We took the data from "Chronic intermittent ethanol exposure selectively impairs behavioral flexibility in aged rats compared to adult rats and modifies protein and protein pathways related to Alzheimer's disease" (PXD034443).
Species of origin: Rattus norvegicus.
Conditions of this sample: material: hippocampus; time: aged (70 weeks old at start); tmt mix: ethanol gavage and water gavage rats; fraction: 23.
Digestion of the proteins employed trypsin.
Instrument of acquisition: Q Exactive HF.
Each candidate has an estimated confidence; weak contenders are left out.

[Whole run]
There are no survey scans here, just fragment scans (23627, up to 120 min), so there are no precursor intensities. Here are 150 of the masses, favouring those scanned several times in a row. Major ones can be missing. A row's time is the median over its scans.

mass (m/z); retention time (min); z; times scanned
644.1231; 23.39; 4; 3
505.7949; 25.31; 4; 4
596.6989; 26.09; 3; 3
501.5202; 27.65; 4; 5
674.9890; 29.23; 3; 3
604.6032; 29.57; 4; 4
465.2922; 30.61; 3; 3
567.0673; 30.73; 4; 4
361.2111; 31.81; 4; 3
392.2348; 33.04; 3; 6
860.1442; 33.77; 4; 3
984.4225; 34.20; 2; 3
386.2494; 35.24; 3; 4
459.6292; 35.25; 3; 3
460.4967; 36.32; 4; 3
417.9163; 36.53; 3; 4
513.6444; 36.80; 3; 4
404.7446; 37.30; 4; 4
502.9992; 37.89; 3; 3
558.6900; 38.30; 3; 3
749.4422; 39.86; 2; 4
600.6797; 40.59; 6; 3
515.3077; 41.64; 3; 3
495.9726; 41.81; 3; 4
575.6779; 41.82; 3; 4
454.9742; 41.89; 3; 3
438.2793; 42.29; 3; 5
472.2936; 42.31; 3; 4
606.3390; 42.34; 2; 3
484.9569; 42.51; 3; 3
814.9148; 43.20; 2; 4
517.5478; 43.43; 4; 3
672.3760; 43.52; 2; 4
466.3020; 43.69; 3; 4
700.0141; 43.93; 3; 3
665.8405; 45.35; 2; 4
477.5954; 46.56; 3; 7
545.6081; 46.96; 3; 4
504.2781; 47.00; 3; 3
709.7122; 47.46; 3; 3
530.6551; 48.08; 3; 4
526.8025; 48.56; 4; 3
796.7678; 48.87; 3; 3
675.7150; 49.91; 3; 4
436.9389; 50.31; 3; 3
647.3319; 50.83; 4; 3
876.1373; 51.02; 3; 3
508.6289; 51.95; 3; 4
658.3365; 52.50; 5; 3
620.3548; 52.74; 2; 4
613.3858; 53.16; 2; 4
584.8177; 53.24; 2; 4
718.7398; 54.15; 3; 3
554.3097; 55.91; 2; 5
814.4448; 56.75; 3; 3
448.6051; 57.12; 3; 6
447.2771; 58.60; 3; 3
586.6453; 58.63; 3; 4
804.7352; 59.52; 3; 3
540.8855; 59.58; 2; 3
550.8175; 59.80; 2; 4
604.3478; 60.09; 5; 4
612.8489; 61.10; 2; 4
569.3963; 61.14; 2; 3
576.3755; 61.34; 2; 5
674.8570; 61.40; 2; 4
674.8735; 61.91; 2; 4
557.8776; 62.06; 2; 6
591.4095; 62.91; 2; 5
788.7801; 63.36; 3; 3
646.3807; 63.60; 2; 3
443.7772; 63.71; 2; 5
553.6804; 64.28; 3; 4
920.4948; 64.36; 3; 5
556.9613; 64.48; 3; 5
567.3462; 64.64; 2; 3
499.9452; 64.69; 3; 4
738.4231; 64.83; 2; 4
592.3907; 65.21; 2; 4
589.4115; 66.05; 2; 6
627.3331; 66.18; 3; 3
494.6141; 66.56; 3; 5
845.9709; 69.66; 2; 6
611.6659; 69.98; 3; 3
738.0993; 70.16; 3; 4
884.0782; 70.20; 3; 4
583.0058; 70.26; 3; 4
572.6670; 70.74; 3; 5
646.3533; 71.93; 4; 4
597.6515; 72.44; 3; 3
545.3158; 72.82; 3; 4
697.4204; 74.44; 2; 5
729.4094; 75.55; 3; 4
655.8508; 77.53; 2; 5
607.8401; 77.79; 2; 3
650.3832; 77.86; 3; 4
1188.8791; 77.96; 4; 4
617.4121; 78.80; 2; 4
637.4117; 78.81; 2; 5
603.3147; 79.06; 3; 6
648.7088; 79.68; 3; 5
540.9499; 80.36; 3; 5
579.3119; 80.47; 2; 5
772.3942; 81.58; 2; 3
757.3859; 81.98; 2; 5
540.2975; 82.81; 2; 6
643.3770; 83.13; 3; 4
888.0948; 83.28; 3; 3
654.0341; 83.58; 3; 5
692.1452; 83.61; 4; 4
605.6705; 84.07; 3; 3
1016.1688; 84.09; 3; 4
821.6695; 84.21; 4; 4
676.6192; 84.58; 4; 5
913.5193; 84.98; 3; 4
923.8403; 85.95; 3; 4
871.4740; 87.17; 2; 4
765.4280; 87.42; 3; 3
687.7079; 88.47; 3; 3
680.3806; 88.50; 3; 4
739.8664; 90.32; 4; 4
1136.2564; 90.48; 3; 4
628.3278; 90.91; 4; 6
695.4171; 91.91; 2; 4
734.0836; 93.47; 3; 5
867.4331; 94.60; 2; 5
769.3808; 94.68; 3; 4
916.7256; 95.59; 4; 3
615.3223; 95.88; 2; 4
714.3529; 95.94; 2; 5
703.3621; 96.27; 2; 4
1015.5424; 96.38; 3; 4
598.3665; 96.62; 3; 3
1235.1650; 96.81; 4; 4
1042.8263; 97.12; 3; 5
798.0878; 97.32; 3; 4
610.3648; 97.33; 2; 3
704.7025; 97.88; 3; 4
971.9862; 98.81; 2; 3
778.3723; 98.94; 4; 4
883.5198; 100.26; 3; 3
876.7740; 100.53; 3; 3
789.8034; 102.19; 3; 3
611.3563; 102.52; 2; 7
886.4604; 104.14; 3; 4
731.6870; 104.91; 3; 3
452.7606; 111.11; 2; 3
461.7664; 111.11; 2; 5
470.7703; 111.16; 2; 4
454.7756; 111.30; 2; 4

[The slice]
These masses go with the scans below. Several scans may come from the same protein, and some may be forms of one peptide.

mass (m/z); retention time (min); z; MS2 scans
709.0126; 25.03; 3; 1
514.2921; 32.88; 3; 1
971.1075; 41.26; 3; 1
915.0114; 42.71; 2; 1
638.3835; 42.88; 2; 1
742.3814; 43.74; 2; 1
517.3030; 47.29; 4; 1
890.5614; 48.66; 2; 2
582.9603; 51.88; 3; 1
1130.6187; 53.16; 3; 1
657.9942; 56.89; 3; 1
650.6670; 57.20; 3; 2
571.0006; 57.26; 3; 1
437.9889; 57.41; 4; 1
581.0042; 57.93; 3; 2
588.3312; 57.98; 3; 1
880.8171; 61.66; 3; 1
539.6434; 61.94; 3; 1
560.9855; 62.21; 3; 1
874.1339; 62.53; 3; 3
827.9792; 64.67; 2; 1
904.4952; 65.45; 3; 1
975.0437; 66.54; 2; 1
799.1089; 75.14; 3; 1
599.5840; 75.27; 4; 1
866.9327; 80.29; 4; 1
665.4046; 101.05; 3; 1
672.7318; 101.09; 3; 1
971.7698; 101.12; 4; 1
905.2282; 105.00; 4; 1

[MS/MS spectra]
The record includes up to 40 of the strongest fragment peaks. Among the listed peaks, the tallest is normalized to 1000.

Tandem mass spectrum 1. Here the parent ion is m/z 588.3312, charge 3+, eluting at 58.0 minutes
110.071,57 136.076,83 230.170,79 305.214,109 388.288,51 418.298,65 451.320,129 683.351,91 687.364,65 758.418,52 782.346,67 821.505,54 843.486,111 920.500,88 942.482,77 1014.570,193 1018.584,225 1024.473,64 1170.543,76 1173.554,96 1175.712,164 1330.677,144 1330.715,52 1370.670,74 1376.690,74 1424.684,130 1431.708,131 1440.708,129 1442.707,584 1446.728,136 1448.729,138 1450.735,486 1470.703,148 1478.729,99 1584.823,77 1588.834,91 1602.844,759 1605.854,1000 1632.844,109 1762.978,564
Fragment annotation: none
Putative peptide: no peptide assigned

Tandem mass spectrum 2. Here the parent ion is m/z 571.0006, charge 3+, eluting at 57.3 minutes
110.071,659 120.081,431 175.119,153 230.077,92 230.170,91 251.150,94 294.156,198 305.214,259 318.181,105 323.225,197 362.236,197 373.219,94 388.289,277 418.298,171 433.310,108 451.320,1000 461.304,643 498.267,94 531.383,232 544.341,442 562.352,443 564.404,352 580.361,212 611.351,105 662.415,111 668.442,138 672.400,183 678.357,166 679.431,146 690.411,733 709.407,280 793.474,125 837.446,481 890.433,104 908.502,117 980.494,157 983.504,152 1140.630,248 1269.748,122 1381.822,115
Fragment annotation: y1 = 451.320, y2 = 564.404, y3 = 679.431, y4 = 793.474, y5 = 908.502, b1 = 362.236, b2 = 461.304, b3 = 562.352, b4 = 690.411, b3-H2O = 544.341, b4-H2O = 672.400, a2 = 433.310, a4 = 662.415, int. DN = 230.077, whole tag = 305.214
Putative peptide: (tmtpro)-GVTQIDNDLK(tmtpro) [high, 99%]
Source protein: V-type proton ATPase subunit C 1 (Atp6v1c1, Q5FVI6)

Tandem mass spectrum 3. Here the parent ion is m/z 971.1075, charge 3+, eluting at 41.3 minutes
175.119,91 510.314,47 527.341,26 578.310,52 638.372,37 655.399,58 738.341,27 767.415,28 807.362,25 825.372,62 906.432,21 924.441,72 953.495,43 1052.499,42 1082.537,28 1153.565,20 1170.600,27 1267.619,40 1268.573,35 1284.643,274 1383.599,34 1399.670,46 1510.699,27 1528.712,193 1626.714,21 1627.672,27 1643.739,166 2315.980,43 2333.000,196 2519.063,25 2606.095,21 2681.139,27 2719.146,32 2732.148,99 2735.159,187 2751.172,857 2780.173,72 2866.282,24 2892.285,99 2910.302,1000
Fragment annotation: y1 = 175.119, y4 = 527.341, y5 = 655.399, y9 = 1170.600, y10 = 1284.643, y11 = 1399.670, y12 = 1528.712, y13 = 1643.739, b3 = 578.310, b4 = 738.341, b5 = 825.372, b6 = 924.441, b7 = 1052.499, b9 = 1268.573, b10 = 1383.599, b12 = 1627.672, y4-NH3 = 510.314, y5-NH3 = 638.372, y6-NH3 = 767.415, y7-NH3 = 953.495, y8-NH3 = 1082.537, y10-NH3 = 1267.619, y12-H2O = 1510.699, y13-NH3 = 1626.714, y19-H2O = 2315.980, b5-H2O = 807.362, b6-H2O = 906.432
Putative peptide: (tmtpro)-SADC(cam)SVQTDDEDNAEWEQPVRR [high, 99%]
Source protein: Protein bassoon (Bsn, O88778)

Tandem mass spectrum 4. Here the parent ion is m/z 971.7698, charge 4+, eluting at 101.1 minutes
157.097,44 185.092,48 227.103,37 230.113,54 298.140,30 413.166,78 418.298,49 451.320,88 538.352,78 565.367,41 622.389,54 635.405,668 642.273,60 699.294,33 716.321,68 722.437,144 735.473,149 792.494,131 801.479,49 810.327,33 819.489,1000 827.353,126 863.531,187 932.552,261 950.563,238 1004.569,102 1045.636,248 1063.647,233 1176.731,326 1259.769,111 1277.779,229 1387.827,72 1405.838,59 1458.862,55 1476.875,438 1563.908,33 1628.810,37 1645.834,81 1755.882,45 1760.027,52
Fragment annotation: y1 = 451.320, y2 = 538.352, y3 = 635.405, y4 = 722.437, y5 = 819.489, y7 = 1004.569, y13 = 1645.834, b1 = 418.298, b2 = 565.367, b3 = 622.389, b4 = 735.473, b5 = 792.494, b6 = 863.531, b7 = 950.563, b8 = 1063.647, b9 = 1176.731, b10 = 1277.779, b11 = 1405.838, b12 = 1476.875, b13 = 1563.908, y5-H2O = 801.479, y13-NH3 = 1628.810, y14-H2O = 1755.882, b7-H2O = 932.552, b8-H2O = 1045.636, b10-H2O = 1259.769, b11-H2O = 1387.827, b12-H2O = 1458.862, b15-H2O = 1760.027, int. PS-CO = 157.097, int. PS = 185.092, int. PE = 227.103, int. TQ = 230.113, int. PEA = 298.140, int. PEAD = 413.166, int. PEADTQ = 642.273
Putative peptide: (tmtpro)-LFGLGASLLTQASTLM(ox)SVQPEADTQGQPSPSK(tmtpro) [high, 99%]
Source protein: Protein bassoon (Bsn, O88778)

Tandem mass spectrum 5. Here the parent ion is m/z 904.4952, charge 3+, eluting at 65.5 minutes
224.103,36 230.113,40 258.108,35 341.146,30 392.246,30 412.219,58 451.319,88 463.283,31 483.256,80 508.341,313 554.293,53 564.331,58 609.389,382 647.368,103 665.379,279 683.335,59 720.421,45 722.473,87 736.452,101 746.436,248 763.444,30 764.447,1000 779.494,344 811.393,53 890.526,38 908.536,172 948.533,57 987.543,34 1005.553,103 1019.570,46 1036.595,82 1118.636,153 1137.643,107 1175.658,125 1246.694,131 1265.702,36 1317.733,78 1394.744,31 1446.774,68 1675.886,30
Fragment annotation: y1 = 451.319, y2 = 508.341, y3 = 609.389, y4 = 722.473, y5 = 779.494, y6 = 908.536, y7 = 1036.595, y8 = 1137.643, y9 = 1265.702, y10 = 1394.744, b1 = 392.246, b2 = 463.283, b3 = 564.331, b4 = 665.379, b5 = 764.447, b7 = 948.533, b8 = 1005.553, b9 = 1118.636, b10 = 1175.658, b11 = 1246.694, b12 = 1317.733, b13 = 1446.774, b15 = 1675.886, y6-H2O = 890.526, y7-NH3 = 1019.570, b4-H2O = 647.368, b5-H2O = 746.436, b8-H2O = 987.543, a5 = 736.452, int. QT = 230.113, int. EQ = 258.108, int. PSGLG = 412.219, int. PSGLGA = 483.256
Putative peptide: (tmtpro)-SATTVPSGLGAAEQTQEGLTGK(tmtpro) [high, 99%]
Source protein: a variant or close relative of Protein bassoon (Bsn, O88778)

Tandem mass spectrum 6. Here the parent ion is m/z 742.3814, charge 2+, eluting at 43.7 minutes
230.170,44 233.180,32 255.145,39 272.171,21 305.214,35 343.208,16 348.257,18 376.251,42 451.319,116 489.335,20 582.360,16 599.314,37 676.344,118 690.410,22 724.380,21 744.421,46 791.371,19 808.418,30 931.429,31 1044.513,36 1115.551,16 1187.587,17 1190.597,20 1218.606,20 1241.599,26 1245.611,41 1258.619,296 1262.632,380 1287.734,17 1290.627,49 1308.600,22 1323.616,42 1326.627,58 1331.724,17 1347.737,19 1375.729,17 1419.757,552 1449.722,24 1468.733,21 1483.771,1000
Fragment annotation: y2 = 272.171, y3 = 343.208, y6 = 676.344, y7 = 791.371, b1 = 376.251, b2 = 489.335, b5 = 808.418, y2-NH3 = 255.145, y9-CH4SO = 931.429, y10-CH4SO = 1044.513, b5-CH4SO = 744.421, a1 = 348.257, whole tag = 305.214
Putative peptide: (tmtpro)-ALGM(ox)DMTTAPR [fairly high, 90%]
Source protein: Protein bassoon (Bsn, O88778)

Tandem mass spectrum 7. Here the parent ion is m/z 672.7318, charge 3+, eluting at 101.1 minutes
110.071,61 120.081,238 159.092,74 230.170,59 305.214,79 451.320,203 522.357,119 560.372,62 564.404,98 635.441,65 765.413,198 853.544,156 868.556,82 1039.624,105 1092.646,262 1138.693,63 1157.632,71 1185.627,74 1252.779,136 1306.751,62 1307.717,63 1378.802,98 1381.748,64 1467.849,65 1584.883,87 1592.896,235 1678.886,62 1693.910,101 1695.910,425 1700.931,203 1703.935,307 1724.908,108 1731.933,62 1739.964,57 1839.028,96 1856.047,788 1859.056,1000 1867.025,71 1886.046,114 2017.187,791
Fragment annotation: none
Putative peptide: no reliable match

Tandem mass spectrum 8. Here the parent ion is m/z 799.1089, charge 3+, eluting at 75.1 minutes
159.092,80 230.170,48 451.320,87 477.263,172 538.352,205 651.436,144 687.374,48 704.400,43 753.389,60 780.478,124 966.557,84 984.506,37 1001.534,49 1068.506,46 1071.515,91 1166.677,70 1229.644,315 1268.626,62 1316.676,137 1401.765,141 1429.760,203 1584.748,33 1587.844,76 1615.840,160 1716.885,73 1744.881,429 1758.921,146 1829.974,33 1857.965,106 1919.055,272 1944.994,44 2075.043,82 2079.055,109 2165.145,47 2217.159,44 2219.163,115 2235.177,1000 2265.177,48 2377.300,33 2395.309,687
Fragment annotation: y1 = 451.320, y2 = 538.352, y3 = 651.436, y4 = 780.478, y5 = 966.557, y7 = 1166.677, y14 = 1919.055, b2 = 477.263, b4 = 704.400, b7 = 1001.534, b9 = 1229.644, b10 = 1316.676, b11 = 1429.760, b12 = 1615.840, b13 = 1744.881, b14 = 1857.965, b15 = 1944.994, b4-NH3 = 687.374, b7-NH3 = 984.506, a11 = 1401.765, a12 = 1587.844, a13 = 1716.885, a14 = 1829.974, precursor = 2395.309, Imm-W = 159.092
Putative peptide: (tmtpro)-GDARPAEIDSLWEISK(tmtpro) [high, 99%]
Source protein: NADH dehydrogenase [ubiquinone] flavoprotein 1, mitochondrial (Ndufv1, A0A8I6ALF5)

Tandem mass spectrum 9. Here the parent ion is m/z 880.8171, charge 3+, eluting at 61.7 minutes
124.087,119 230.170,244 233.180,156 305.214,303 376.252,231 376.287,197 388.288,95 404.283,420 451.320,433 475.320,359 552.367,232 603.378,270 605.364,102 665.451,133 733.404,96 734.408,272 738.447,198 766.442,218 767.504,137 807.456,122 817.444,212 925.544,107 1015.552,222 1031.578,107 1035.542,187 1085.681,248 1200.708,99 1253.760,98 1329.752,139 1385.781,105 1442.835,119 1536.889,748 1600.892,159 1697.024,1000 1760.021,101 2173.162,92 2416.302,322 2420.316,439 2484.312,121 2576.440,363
Fragment annotation: y1 = 451.320, y4 = 1085.681, y5 = 1200.708, y6 = 1329.752, y7 = 1442.835, b1 = 404.283, b2 = 475.320, b3 = 603.378, b4 = 766.442, y14-CH4SO = 2173.162, b7-CH4SO = 1035.542, a1 = 376.287, a4 = 738.447, whole tag = 305.214
Putative peptide: (tmtpro)-VAQYM(ox)ADVLEDSK(tmtpro)DK(tmtpro) [high, 99%]
Source protein: V-type proton ATPase subunit C 1 (Atp6v1c1, Q5FVI6)

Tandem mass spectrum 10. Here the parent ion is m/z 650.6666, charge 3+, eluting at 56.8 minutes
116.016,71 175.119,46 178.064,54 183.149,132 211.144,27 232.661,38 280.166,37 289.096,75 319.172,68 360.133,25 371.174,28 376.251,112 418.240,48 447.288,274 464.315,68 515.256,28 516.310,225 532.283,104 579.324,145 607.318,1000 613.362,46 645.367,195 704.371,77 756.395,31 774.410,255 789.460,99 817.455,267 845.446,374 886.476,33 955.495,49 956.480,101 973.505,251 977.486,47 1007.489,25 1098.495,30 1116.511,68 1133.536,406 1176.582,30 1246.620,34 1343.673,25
Fragment annotation: y1 = 175.119, y3 = 319.172, y4 = 418.240, y5 = 532.283, y6 = 645.367, y7 = 774.410, y8 = 845.446, y9 = 973.505, y10 = 1133.536, y11 = 1246.620, y12 = 1343.673, b1 = 376.251, b2 = 447.288, b3 = 607.318, b4 = 704.371, b5 = 817.455, b6 = 977.486, b8 = 1176.582, y5-NH3 = 515.256, y7-H2O = 756.395, y9-H2O = 955.495, y9-NH3 = 956.480, y10-NH3 = 1116.511, a3 = 579.324, a5 = 789.460, int. PL-CO = 183.149, int. PL = 211.144, int. C(cam)Q = 289.096, int. C(cam)QA = 360.133, int. C(cam)PL = 371.174
Putative peptide: (tmtpro)-AAC(cam)PLC(cam)QAELNVGSR [high, 99%]
Source protein: Protein bassoon (Bsn, O88778)

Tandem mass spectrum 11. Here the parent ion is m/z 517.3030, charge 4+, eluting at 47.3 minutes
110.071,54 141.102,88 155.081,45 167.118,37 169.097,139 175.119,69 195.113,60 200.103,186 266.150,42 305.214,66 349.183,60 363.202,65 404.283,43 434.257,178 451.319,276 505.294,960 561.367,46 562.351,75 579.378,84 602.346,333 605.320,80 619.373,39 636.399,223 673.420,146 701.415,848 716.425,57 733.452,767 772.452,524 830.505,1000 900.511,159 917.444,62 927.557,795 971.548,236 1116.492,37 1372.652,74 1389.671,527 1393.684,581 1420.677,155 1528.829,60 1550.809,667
Fragment annotation: y1 = 451.319, y2 = 579.378, y3 = 636.399, y4 = 733.452, y5 = 830.505, y6 = 927.557, b1 = 434.257, b2 = 505.294, b3 = 602.346, b4 = 701.415, b5 = 772.452, b6 = 900.511, b7 = 971.548, y2-H2O = 561.367, y2-NH3 = 562.351, y3-NH3 = 619.373, y4-NH3 = 716.425, a4 = 673.420, int. AP-CO = 141.102, int. PG = 155.081, int. PP-CO = 167.118, int. AP = 169.097, int. PP = 195.113, int. AQ = 200.103, int. PAP = 266.150, int. PAPP = 363.202, whole tag = 305.214
Putative peptide: (tmtpro)-EAPVAQAPAPPPGQK(tmtpro) [high, 99%]
Source protein: Protein bassoon (Bsn, O88778)

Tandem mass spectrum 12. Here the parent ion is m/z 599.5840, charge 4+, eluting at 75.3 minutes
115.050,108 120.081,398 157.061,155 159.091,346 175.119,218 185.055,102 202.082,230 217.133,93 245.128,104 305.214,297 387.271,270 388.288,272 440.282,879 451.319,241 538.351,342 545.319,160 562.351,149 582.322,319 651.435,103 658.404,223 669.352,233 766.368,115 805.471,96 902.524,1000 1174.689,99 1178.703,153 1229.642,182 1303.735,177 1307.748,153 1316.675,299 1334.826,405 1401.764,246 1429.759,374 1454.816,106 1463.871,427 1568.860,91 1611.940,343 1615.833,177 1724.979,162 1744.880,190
The same neutral mass as scan 8, at another charge and at about the same time. Recurring here: that scan's b9, b10, b11, b12, b13, y1, y2 and y3.
Fragment annotation: y1 = 451.319, y2 = 538.351, y3 = 651.435, b9 = 1229.642, b10 = 1316.675, b11 = 1429.759, b12 = 1615.833, b13 = 1744.880, a11 = 1401.764, Imm-W = 159.091, whole tag = 305.214
Putative peptide: (tmtpro)-GDARPAEIDSLWEISK(tmtpro) [fairly high, 90%]
Source protein: NADH dehydrogenase [ubiquinone] flavoprotein 1, mitochondrial (Ndufv1, A0A8I6ALF5)

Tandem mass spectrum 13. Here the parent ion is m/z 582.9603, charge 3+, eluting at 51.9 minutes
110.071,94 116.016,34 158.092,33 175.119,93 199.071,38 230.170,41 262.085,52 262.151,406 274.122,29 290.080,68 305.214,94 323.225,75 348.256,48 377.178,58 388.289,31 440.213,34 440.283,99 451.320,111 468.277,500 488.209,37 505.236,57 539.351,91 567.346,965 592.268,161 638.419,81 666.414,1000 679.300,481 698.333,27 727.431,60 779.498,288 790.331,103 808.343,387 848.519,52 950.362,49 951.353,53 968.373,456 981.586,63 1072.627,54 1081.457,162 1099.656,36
Fragment annotation: y1 = 175.119, y2 = 262.151, y3 = 377.178, y4 = 505.236, y5 = 592.268, y6 = 679.300, y7 = 808.343, y8 = 968.373, y9 = 1081.457, b1 = 468.277, b2 = 567.346, b3 = 666.414, b4 = 779.498, y1-NH3 = 158.092, y4-NH3 = 488.209, y7-H2O = 790.331, y8-H2O = 950.362, y8-NH3 = 951.353, a1 = 440.283, a2 = 539.351, a3 = 638.419, int. C(cam)E-CO = 262.085, int. LC(cam) = 274.122, int. C(cam)E = 290.080, whole tag = 305.214
Putative peptide: (tmtpro)-YVVLC(cam)ESSQDSR [high, 99%]
Source protein: TBC1 domain family, member 15 (Tbc1d15, F7EZ89)

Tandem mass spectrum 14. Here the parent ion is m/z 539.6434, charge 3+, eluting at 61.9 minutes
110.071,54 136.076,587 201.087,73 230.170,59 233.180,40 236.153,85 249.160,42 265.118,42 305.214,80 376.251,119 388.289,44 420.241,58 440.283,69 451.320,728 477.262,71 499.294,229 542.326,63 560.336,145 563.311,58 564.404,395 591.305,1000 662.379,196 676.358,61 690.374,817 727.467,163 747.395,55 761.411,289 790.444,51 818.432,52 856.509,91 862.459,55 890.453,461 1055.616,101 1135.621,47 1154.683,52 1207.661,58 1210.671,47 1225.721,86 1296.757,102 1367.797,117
Fragment annotation: y1 = 451.320, y2 = 564.404, y3 = 727.467, y4 = 856.509, b1 = 420.241, b2 = 477.262, b3 = 591.305, b4 = 690.374, b5 = 761.411, b6 = 890.453, a3 = 563.311, a4 = 662.379, a6 = 862.459, int. AE = 201.087, Imm-Y = 136.076, whole tag = 305.214
Putative peptide: (tmtpro)-DGNVAEYLK(tmtpro) [high, 99%]
Source protein: Transmembrane and coiled-coil domain family 3 (Tmcc3, A0ABK0LNJ4)

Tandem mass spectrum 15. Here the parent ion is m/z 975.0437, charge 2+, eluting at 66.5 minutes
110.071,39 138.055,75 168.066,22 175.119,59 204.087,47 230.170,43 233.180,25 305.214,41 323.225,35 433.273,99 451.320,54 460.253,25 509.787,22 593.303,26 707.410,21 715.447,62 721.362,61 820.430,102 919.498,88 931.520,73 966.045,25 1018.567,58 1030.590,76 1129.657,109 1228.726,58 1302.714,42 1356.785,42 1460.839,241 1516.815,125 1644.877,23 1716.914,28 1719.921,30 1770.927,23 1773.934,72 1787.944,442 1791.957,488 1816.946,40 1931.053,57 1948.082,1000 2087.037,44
Fragment annotation: y1 = 175.119, y7 = 715.447, y9 = 931.520, y10 = 1030.590, y11 = 1129.657, y12 = 1228.726, y13 = 1356.785, y14 = 1516.815, b1 = 433.273, b2 = 593.303, b3 = 721.362, b4 = 820.430, b5 = 919.498, b6 = 1018.567, precursor-H2O++ = 966.045, whole tag = 305.214
Putative peptide: (tmtpro)-QC(cam)QVVVSEATIVGVR [high, 99%]
Source protein: Breakpoint cluster region protein (Bcr, F1LXF1)

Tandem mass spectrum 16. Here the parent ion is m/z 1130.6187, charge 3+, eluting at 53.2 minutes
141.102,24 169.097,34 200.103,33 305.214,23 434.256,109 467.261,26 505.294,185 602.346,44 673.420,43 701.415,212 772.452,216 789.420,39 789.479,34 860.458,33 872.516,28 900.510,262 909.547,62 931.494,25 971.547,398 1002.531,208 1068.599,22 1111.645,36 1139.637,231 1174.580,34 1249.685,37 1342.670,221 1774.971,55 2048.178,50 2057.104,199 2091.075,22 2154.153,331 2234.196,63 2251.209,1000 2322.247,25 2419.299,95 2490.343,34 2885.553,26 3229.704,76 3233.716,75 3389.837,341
Relative to scan 11, the neutral mass is about 1323.65 Da heavier. Recurring here: that scan's b1, b2, b3, b4, b5, b6 and b7. Shifted by that mass: that scan's y1 to 1774.971 (y17 here), y4 to 2057.104 (y20 here), y5 to 2154.153 (y21 here), y6 to 2251.209 (y22 here).
Fragment annotation: y9 = 789.420, y10 = 860.458, y11 = 931.494, y12 = 1002.531, y14 = 1174.580, y16 = 1342.670, y17 = 1774.971, y20 = 2057.104, y21 = 2154.153, y22 = 2251.209, y23 = 2322.247, y24 = 2419.299, y25 = 2490.343, y29 = 2885.553, b1 = 434.256, b2 = 505.294, b3 = 602.346, b4 = 701.415, b5 = 772.452, b6 = 900.510, b7 = 971.547, b8 = 1068.599, b9 = 1139.637, b15 = 2048.178, y22-NH3 = 2234.196, a4 = 673.420, a6 = 872.516, a9 = 1111.645, precursor = 3389.837, int. AP-CO = 141.102, int. AP = 169.097, int. AQ = 200.103, int. PVAQA = 467.261, int. PPPGQK(tmtpro) = 909.547, whole tag = 305.214
Putative peptide: (tmtpro)-EAPVAQAPAPPPGQK(tmtpro)PAGDAAAGSGSGVLGR [high, 99%]
Source protein: Protein bassoon (Bsn, O88778)

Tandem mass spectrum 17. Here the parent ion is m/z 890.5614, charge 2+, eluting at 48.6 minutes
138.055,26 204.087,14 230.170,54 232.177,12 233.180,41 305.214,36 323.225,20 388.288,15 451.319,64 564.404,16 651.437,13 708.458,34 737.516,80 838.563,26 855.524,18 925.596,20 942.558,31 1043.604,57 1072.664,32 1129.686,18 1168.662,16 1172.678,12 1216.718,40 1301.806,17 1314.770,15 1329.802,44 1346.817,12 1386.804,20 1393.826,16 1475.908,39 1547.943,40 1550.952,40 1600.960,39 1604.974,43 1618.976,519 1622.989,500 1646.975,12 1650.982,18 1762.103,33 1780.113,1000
Fragment annotation: y1 = 451.319, y2 = 564.404, y3 = 651.437, y4 = 708.458, y5 = 855.524, y6 = 942.558, y7 = 1043.604, b1 = 737.516, b2 = 838.563, b3 = 925.596, b4 = 1072.664, b5 = 1129.686, b6 = 1216.718, b7 = 1329.802, a7 = 1301.806, precursor = 1780.113, whole tag = 305.214
Putative peptide: (tmtpro)-K(tmtpro)TSFGSLK(tmtpro) [high, 99%]
Source protein: NADH dehydrogenase [ubiquinone] flavoprotein 1, mitochondrial (Ndufv1, A0A8I6ALF5)

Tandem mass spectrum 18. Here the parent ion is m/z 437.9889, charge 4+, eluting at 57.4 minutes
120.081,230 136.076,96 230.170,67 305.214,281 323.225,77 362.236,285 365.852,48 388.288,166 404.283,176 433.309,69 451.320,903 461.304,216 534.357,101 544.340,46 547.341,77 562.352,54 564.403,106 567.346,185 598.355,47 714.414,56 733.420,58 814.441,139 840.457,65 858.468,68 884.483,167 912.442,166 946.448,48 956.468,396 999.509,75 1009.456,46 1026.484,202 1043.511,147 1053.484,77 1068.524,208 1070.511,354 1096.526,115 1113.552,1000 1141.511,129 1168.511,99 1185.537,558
Relative to scan 2, this peptide measures about 37.95 Da heavier. Shared peaks include that scan's b1, b2, b3, y1 and y2. Moved by the same mass: scan 2's y5 to 946.448.
Fragment annotation: y1 = 451.320, y2 = 564.403, y5 = 946.448, b1 = 362.236, b2 = 461.304, b3 = 562.352, b6 = 956.468, b7 = 1070.511, b8 = 1185.537, b3-H2O = 544.340, b7-NH3 = 1053.484, b8-NH3 = 1168.511, a2 = 433.309, a3 = 534.357, whole tag = 305.214
Putative peptide: (tmtpro)-GVTQIDNDLK(tmtpro), carrying a calcium ion in place of two protons (+37.947 Da) at an undetermined site [fairly high, 90%]
Source protein: V-type proton ATPase subunit C 1 (Atp6v1c1, Q5FVI6)

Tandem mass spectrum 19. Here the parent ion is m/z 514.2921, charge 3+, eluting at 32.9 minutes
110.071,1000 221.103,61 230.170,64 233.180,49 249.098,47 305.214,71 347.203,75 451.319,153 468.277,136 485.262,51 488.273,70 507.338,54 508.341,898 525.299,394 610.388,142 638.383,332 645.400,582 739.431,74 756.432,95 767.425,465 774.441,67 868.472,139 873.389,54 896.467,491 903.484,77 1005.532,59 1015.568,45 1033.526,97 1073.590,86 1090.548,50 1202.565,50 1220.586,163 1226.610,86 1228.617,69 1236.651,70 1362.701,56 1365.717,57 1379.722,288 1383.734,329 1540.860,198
Fragment annotation: y1 = 451.319, y2 = 508.341, y3 = 645.400, y4 = 774.441, y5 = 903.484, y7 = 1073.590, b1 = 468.277, b2 = 525.299, b3 = 638.383, b4 = 767.425, b5 = 896.467, b6 = 1033.526, b7 = 1090.548, y4-H2O = 756.432, a3 = 610.388, a4 = 739.431, a5 = 868.472, a6 = 1005.532, precursor = 1540.860, Imm-H = 110.071, whole tag = 305.214
Putative peptide: (tmtpro)-YGIEEHGK(tmtpro) [high, 99%]
Source protein: Gap junction alpha-1 protein (Gja1, P08050)

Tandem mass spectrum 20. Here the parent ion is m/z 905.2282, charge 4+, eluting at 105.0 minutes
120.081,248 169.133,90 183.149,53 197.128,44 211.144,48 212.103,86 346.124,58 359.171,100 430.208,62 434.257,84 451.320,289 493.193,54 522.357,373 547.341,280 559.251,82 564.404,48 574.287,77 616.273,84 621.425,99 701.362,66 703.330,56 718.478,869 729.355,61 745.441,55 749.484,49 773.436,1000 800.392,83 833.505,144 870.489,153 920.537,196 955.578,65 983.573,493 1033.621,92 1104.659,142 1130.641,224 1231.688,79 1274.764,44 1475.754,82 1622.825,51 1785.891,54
Fragment annotation: y1 = 451.320, y2 = 522.357, y3 = 621.425, y4 = 718.478, y5 = 833.505, y6 = 920.537, y7 = 1033.621, y8 = 1104.659, y10 = 1274.764, b1 = 434.257, b2 = 547.341, b4 = 773.436, b5 = 870.489, b6 = 983.573, b7 = 1130.641, b8 = 1231.688, b10 = 1475.754, b11 = 1622.825, b12 = 1785.891, a4 = 745.441, a6 = 955.578, int. PV-CO = 169.133, int. LP-CO = 183.149, int. PV = 197.128, int. LP = 211.144, int. PN = 212.103, int. TDE = 346.124, int. PNF = 359.171, int. PNFA = 430.208, int. FTDE = 493.193, int. PNFAE = 559.251, int. PLFTD = 574.287, int. PNFAEG = 616.273, int. PLFTDE = 703.330, Imm-F = 120.081
Putative peptide: (tmtpro)-ELPEPLFTDEFYPNFAEGIALSDPVAK(tmtpro) [high, 99%]
Source protein: Breakpoint cluster region protein (Bcr, F1LXF1)

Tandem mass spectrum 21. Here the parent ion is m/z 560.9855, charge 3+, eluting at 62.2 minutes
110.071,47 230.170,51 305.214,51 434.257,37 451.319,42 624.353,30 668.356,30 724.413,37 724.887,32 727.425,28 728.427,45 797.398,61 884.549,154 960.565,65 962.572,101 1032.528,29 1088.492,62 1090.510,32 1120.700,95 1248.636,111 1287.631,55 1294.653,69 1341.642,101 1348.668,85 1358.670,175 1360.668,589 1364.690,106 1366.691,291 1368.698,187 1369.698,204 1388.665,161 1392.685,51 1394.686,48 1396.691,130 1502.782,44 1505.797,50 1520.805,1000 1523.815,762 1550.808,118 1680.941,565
Fragment annotation: none
Putative peptide: no reliable match

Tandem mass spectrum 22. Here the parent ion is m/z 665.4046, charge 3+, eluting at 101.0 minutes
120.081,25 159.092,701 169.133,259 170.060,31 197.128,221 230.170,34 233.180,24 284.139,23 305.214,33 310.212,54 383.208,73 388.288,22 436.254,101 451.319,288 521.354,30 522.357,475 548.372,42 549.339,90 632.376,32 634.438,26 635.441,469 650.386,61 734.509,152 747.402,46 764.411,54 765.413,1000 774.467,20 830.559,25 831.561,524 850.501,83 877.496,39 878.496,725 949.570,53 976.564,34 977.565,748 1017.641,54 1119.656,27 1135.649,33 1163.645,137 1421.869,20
Fragment annotation: y1 = 451.319, y2 = 522.357, y3 = 635.441, y4 = 734.509, y5 = 831.561, y6 = 1017.641, b1 = 436.254, b2 = 549.339, b3 = 650.386, b4 = 765.413, b5 = 878.496, b6 = 977.565, b7 = 1163.645, b3-H2O = 632.376, b4-H2O = 747.402, a5 = 850.501, a6 = 949.570, a7 = 1135.649, int. PV-CO = 169.133, int. PV = 197.128, int. WP = 284.139, int. PVI = 310.212, int. VWP = 383.208, Imm-W = 159.092, whole tag = 305.214
Putative peptide: (tmtpro)-MLTDIVWPVIAK(tmtpro) [high, 99%]
Source protein: Bifunctional coenzyme A synthase (Coasy, Q5XIA5)

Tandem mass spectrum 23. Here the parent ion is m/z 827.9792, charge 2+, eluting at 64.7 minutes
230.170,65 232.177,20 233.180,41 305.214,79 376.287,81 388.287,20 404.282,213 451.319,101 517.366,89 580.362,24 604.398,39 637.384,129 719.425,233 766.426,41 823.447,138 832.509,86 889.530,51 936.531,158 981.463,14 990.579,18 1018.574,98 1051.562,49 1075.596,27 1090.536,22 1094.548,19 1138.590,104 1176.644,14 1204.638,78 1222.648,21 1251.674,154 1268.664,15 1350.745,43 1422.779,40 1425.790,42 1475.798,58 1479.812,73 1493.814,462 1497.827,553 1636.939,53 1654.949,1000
Fragment annotation: y1 = 451.319, y2 = 580.362, y3 = 637.384, y4 = 766.426, y5 = 823.447, y6 = 936.531, y7 = 1051.562, y8 = 1138.590, y9 = 1251.674, b1 = 404.282, b2 = 517.366, b3 = 604.398, b4 = 719.425, b5 = 832.509, b6 = 889.530, b7 = 1018.574, b8 = 1075.596, b9 = 1204.638, a1 = 376.287, a7 = 990.579, a9 = 1176.644, precursor = 1654.949, whole tag = 305.214
Putative peptide: (tmtpro)-VLSDLGEGEK(tmtpro) [high, 99%]
Source protein: Plastin 1 (Pls1, A0A0G2QC04)

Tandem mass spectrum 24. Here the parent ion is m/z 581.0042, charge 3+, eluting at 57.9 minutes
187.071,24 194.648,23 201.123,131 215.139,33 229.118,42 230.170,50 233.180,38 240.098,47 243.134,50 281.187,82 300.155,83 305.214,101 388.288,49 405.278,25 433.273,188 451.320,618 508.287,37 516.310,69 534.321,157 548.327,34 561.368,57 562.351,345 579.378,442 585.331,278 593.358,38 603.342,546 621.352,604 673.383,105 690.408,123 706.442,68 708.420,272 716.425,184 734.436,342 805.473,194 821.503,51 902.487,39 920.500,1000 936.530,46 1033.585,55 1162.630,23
Fragment annotation: y1 = 451.320, y2 = 579.378, y3 = 708.420, y4 = 821.503, y5 = 936.530, b1 = 433.273, b2 = 534.321, b3 = 621.352, b4 = 734.436, b5 = 805.473, b6 = 920.500, b7 = 1033.585, b8 = 1162.630, y2-H2O = 561.368, y2-NH3 = 562.351, y3-H2O = 690.408, b2-H2O = 516.310, b3-H2O = 603.342, b4-H2O = 716.425, b6-H2O = 902.487, a1 = 405.278, a3 = 593.358, a4 = 706.442, int. AD = 187.071, int. SL = 201.123, int. LE-CO = 215.139, int. DL = 229.118, int. LE = 243.134, int. LAD = 300.155, whole tag = 305.214
Putative peptide: (tmtpro)-QTSLADLEQK(tmtpro) [high, 99%]
Source protein: Protein bassoon (Bsn, O88778)

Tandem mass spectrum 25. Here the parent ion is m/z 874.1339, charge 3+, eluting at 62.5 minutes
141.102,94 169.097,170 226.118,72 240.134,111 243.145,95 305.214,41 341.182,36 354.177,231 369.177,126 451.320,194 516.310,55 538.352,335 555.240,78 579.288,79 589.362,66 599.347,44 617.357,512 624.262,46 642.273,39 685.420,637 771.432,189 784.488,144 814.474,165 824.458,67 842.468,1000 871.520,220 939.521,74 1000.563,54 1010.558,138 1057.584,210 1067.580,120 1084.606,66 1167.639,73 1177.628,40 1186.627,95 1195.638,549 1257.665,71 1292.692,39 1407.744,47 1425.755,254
Fragment annotation: y1 = 451.320, y2 = 538.352, y3 = 685.420, y4 = 784.488, y5 = 871.520, y6 = 1000.563, y7 = 1057.584, y8 = 1186.627, y9 = 1257.665, y11 = 1425.755, b3 = 516.310, b4 = 617.357, b6 = 771.432, b7 = 842.468, b8 = 939.521, b9 = 1010.558, b10 = 1067.580, b11 = 1195.638, b12 = 1292.692, y11-H2O = 1407.744, b4-H2O = 599.347, b7-H2O = 824.458, b11-H2O = 1177.628, a4 = 589.362, a7 = 814.474, a11 = 1167.639, int. AP-CO = 141.102, int. AP = 169.097, int. QP = 226.118, int. APA = 240.134, int. PAGQ = 354.177, int. PAAE = 369.177, int. PAAEGE = 555.240, whole tag = 305.214
Putative peptide: (tmtpro)-PGGTPGAPAGQPAAEGESVFSK(tmtpro) [high, 99%]
Source protein: Protein bassoon (Bsn, O88778)

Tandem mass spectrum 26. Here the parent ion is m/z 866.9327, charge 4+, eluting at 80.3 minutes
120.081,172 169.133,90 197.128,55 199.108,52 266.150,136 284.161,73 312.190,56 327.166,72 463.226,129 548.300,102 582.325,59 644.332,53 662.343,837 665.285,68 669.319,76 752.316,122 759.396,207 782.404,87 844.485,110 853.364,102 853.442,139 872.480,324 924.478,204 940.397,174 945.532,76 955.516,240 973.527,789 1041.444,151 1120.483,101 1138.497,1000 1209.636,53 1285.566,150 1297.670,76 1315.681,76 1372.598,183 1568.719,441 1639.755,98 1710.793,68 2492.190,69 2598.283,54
Fragment annotation: y5 = 463.226, y7 = 665.285, y8 = 752.316, y9 = 853.364, y10 = 940.397, y11 = 1041.444, y12 = 1138.497, y13 = 1285.566, y14 = 1372.598, y16 = 1568.719, y17 = 1639.755, y18 = 1710.793, y26 = 2492.190, b2 = 548.300, b4 = 662.343, b5 = 759.396, b6 = 872.480, b7 = 973.527, b11 = 1315.681, y12-H2O = 1120.483, b4-H2O = 644.332, b7-H2O = 955.516, b11-H2O = 1297.670, a6 = 844.485, a7 = 945.532, int. PV-CO = 169.133, int. PV = 197.128, int. TP = 199.108, int. PVS-H2O = 266.150, int. PVS = 284.161, int. PLT = 312.190, int. PTQ = 327.166, int. PTQLAA = 582.325, Imm-F = 120.081
Putative peptide: (tmtpro)-QN(deam)GGPLTPGTSPTQLAAPVSFPTSTSSDSSGGR [medium, 75%]; or (tmtpro)-Q(deam)NGGPLTPGTSPTQLAAPVSFPTSTSSDSSGGR [very low, 25%]
Same sequence; the site is what is uncertain.
Source protein: Protein bassoon (Bsn, O88778)

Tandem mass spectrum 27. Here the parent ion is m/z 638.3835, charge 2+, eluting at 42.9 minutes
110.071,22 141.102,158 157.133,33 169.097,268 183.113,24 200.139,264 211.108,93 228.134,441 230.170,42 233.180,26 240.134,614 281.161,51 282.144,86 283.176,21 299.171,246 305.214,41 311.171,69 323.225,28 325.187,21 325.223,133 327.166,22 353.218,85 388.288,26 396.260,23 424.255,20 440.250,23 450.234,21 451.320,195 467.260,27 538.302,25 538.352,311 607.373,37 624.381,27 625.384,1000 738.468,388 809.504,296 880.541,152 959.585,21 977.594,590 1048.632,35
Fragment annotation: y1 = 451.320, y2 = 538.352, y3 = 625.384, y4 = 738.468, y5 = 809.504, y6 = 880.541, y7 = 977.594, y8 = 1048.632, b2 = 228.134, b3 = 299.171, b5 = 467.260, b6 = 538.302, y3-H2O = 607.373, y7-H2O = 959.585, b2-NH3 = 211.108, b3-H2O = 281.161, b3-NH3 = 282.144, b5-NH3 = 450.234, a2 = 200.139, int. AP-CO = 141.102, int. AP = 169.097, int. APA = 240.134, int. APAA = 311.171, int. LAPA = 353.218, int. PAAIS = 440.250, whole tag = 305.214
Putative peptide: NLAPAAISSK(tmtpro) [high, 99%]
Source protein: Protein bassoon (Bsn, O88778)

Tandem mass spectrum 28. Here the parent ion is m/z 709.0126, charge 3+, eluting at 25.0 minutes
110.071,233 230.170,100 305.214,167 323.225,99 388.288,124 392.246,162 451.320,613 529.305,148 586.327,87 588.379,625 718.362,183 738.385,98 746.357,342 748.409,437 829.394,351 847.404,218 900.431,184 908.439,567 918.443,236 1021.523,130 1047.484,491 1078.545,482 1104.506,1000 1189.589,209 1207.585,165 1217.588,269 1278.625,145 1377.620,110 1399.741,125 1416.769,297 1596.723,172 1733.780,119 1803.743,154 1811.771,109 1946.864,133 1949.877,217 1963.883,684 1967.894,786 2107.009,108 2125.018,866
Fragment annotation: y1 = 451.320, y2 = 588.379, y3 = 748.409, y4 = 908.439, y5 = 1021.523, y6 = 1078.545, y7 = 1207.585, y8 = 1278.625, y11 = 1596.723, y12 = 1733.780, b1 = 392.246, b2 = 529.305, b3 = 586.327, b4 = 746.357, b5 = 847.404, b6 = 918.443, b7 = 1047.484, b8 = 1104.506, b9 = 1217.588, b10 = 1377.620, b5-H2O = 829.394, b6-H2O = 900.431, a4 = 718.362, a9 = 1189.589, precursor = 2125.018, Imm-H = 110.071, whole tag = 305.214
Putative peptide: (tmtpro)-SHGC(cam)TAEGLC(cam)C(cam)HK(tmtpro) [high, 99%]
Source protein: Insulin receptor (Insr, P15127)

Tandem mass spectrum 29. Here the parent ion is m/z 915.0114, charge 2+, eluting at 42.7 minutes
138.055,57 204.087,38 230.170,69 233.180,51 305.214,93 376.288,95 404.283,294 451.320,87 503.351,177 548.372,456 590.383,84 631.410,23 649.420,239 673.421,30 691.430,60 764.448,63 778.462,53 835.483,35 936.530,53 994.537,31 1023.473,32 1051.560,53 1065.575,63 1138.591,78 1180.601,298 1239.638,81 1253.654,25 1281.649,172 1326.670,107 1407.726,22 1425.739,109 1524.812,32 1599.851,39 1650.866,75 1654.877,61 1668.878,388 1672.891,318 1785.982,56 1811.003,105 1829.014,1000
Fragment annotation: y1 = 451.320, y2 = 548.372, y3 = 649.420, y4 = 764.448, y6 = 994.537, y7 = 1051.560, y8 = 1138.591, y9 = 1239.638, y10 = 1326.670, y11 = 1425.739, b1 = 404.283, b2 = 503.351, b3 = 590.383, b4 = 691.430, b5 = 778.462, b6 = 835.483, b7 = 936.530, b8 = 1065.575, b9 = 1180.601, b10 = 1281.649, y3-H2O = 631.410, y11-H2O = 1407.726, b4-H2O = 673.421, a1 = 376.288, a10 = 1253.654, precursor = 1829.014, whole tag = 305.214
Putative peptide: (tmtpro)-VVSTSGTEDTPK(tmtpro) [high, 99%]
Source protein: Patatin-like phospholipase domain containing 6 (Pnpla6, M0R715)

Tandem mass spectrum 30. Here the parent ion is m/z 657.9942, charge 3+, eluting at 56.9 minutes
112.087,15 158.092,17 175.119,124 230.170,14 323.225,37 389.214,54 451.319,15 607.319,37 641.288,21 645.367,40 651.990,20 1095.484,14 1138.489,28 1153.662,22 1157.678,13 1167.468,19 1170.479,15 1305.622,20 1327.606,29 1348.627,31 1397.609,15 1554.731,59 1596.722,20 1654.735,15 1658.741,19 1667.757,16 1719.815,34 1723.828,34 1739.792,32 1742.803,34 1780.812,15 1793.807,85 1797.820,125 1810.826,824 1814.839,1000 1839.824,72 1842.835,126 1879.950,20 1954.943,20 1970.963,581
Fragment annotation: y1 = 175.119, y6 = 645.367, y14 = 1596.722, b3 = 607.319, b9 = 1327.606, b11 = 1554.731, y1-NH3 = 158.092, y10-NH3 = 1138.489, y12-NH3 = 1348.627, b14-NH3 = 1780.812, precursor-H2O+++ = 651.990, Imm-R-NH3 = 112.087
Putative peptide: (tmtpro)-AAC(cam)PLC(cam)QAELNVGSR and a sodium ion in place of a proton (+21.982 Da), position not fixed by the fragments [low, 40%]; or none of these [low, 60%]
Source protein: Protein bassoon (Bsn, O88778), if the peptide is right

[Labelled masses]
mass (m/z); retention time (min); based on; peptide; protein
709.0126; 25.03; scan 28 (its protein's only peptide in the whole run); (tmtpro)-SHGC(cam)TAEGLC(cam)C(cam)HK(tmtpro); Insr (rests on one peptide)
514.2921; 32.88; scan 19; (tmtpro)-YGIEEHGK(tmtpro); Gja1
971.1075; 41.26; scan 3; (tmtpro)-SADC(cam)SVQTDDEDNAEWEQPVRR; Bsn
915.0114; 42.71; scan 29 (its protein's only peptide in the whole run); (tmtpro)-VVSTSGTEDTPK(tmtpro); Pnpla6 (rests on one peptide)
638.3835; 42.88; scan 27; NLAPAAISSK(tmtpro); Bsn
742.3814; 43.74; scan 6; (tmtpro)-ALGM(ox)DMTTAPR; Bsn
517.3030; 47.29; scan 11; (tmtpro)-EAPVAQAPAPPPGQK(tmtpro); Bsn
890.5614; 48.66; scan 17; (tmtpro)-K(tmtpro)TSFGSLK(tmtpro); Ndufv1
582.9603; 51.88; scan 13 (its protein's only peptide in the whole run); (tmtpro)-YVVLC(cam)ESSQDSR; Tbc1d15 (rests on one peptide)
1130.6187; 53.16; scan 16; (tmtpro)-EAPVAQAPAPPPGQK(tmtpro)PAGDAAAGSGSGVLGR; Bsn
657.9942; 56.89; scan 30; (tmtpro)-AAC(cam)PLC(cam)QAELNVGSR with a sodium ion in place of a proton (+21.982 Da) (unlocalised) (only a guess); Bsn, if the peptide is right
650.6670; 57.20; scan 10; (tmtpro)-AAC(cam)PLC(cam)QAELNVGSR; Bsn
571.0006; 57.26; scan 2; (tmtpro)-GVTQIDNDLK(tmtpro); Atp6v1c1
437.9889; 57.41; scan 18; (tmtpro)-GVTQIDNDLK(tmtpro) and a calcium ion in place of two protons (+37.947 Da), position not fixed by the fragments; Atp6v1c1
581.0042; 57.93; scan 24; (tmtpro)-QTSLADLEQK(tmtpro); Bsn
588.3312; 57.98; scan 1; not assigned; -
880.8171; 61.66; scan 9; (tmtpro)-VAQYM(ox)ADVLEDSK(tmtpro)DK(tmtpro); Atp6v1c1
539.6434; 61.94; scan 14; (tmtpro)-DGNVAEYLK(tmtpro); Tmcc3
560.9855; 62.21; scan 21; not assigned; -
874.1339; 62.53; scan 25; (tmtpro)-PGGTPGAPAGQPAAEGESVFSK(tmtpro); Bsn
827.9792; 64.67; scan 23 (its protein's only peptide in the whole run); (tmtpro)-VLSDLGEGEK(tmtpro); Pls1 (rests on one peptide)
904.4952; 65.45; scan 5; (tmtpro)-SATTVPSGLGAAEQTQEGLTGK(tmtpro); a variant or close relative of Bsn
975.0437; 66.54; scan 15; (tmtpro)-QC(cam)QVVVSEATIVGVR; Bcr
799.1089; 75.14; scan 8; (tmtpro)-GDARPAEIDSLWEISK(tmtpro); Ndufv1
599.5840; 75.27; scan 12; (tmtpro)-GDARPAEIDSLWEISK(tmtpro); Ndufv1
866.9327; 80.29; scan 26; (tmtpro)-QN(deam)GGPLTPGTSPTQLAAPVSFPTSTSSDSSGGR (site uncertain); Bsn
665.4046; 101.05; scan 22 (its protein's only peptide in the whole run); (tmtpro)-MLTDIVWPVIAK(tmtpro); Coasy (rests on one peptide)
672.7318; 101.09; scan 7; not assigned; -
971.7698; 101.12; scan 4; (tmtpro)-LFGLGASLLTQASTLM(ox)SVQPEADTQGQPSPSK(tmtpro); Bsn
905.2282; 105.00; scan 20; (tmtpro)-ELPEPLFTDEFYPNFAEGIALSDPVAK(tmtpro); Bcr

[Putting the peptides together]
- Scans 2, 9 and 18: 2 peptides of V-type proton ATPase subunit C 1 (Atp6v1c1, Q5FVI6). These scans cover residues 72-86 and 128-137 of its 382 residues.
- Scans 3, 4, 5, 6, 10, 11, 16, 24, 25, 26 and 27: 11 peptides of Protein bassoon (Bsn, O88778) or of its close relatives. Scan 30 may belong here too.
- Scans 8, 12 and 17: 2 peptides of NADH dehydrogenase [ubiquinone] flavoprotein 1, mitochondrial (Ndufv1, A0A8I6ALF5). These scans cover residues 29-36 and 402-417 of its 464 residues.
- Scans 15 and 20: 2 peptides of Breakpoint cluster region protein (Bcr, F1LXF1). These scans cover residues 396-410 and 1133-1159 of its 1270 residues.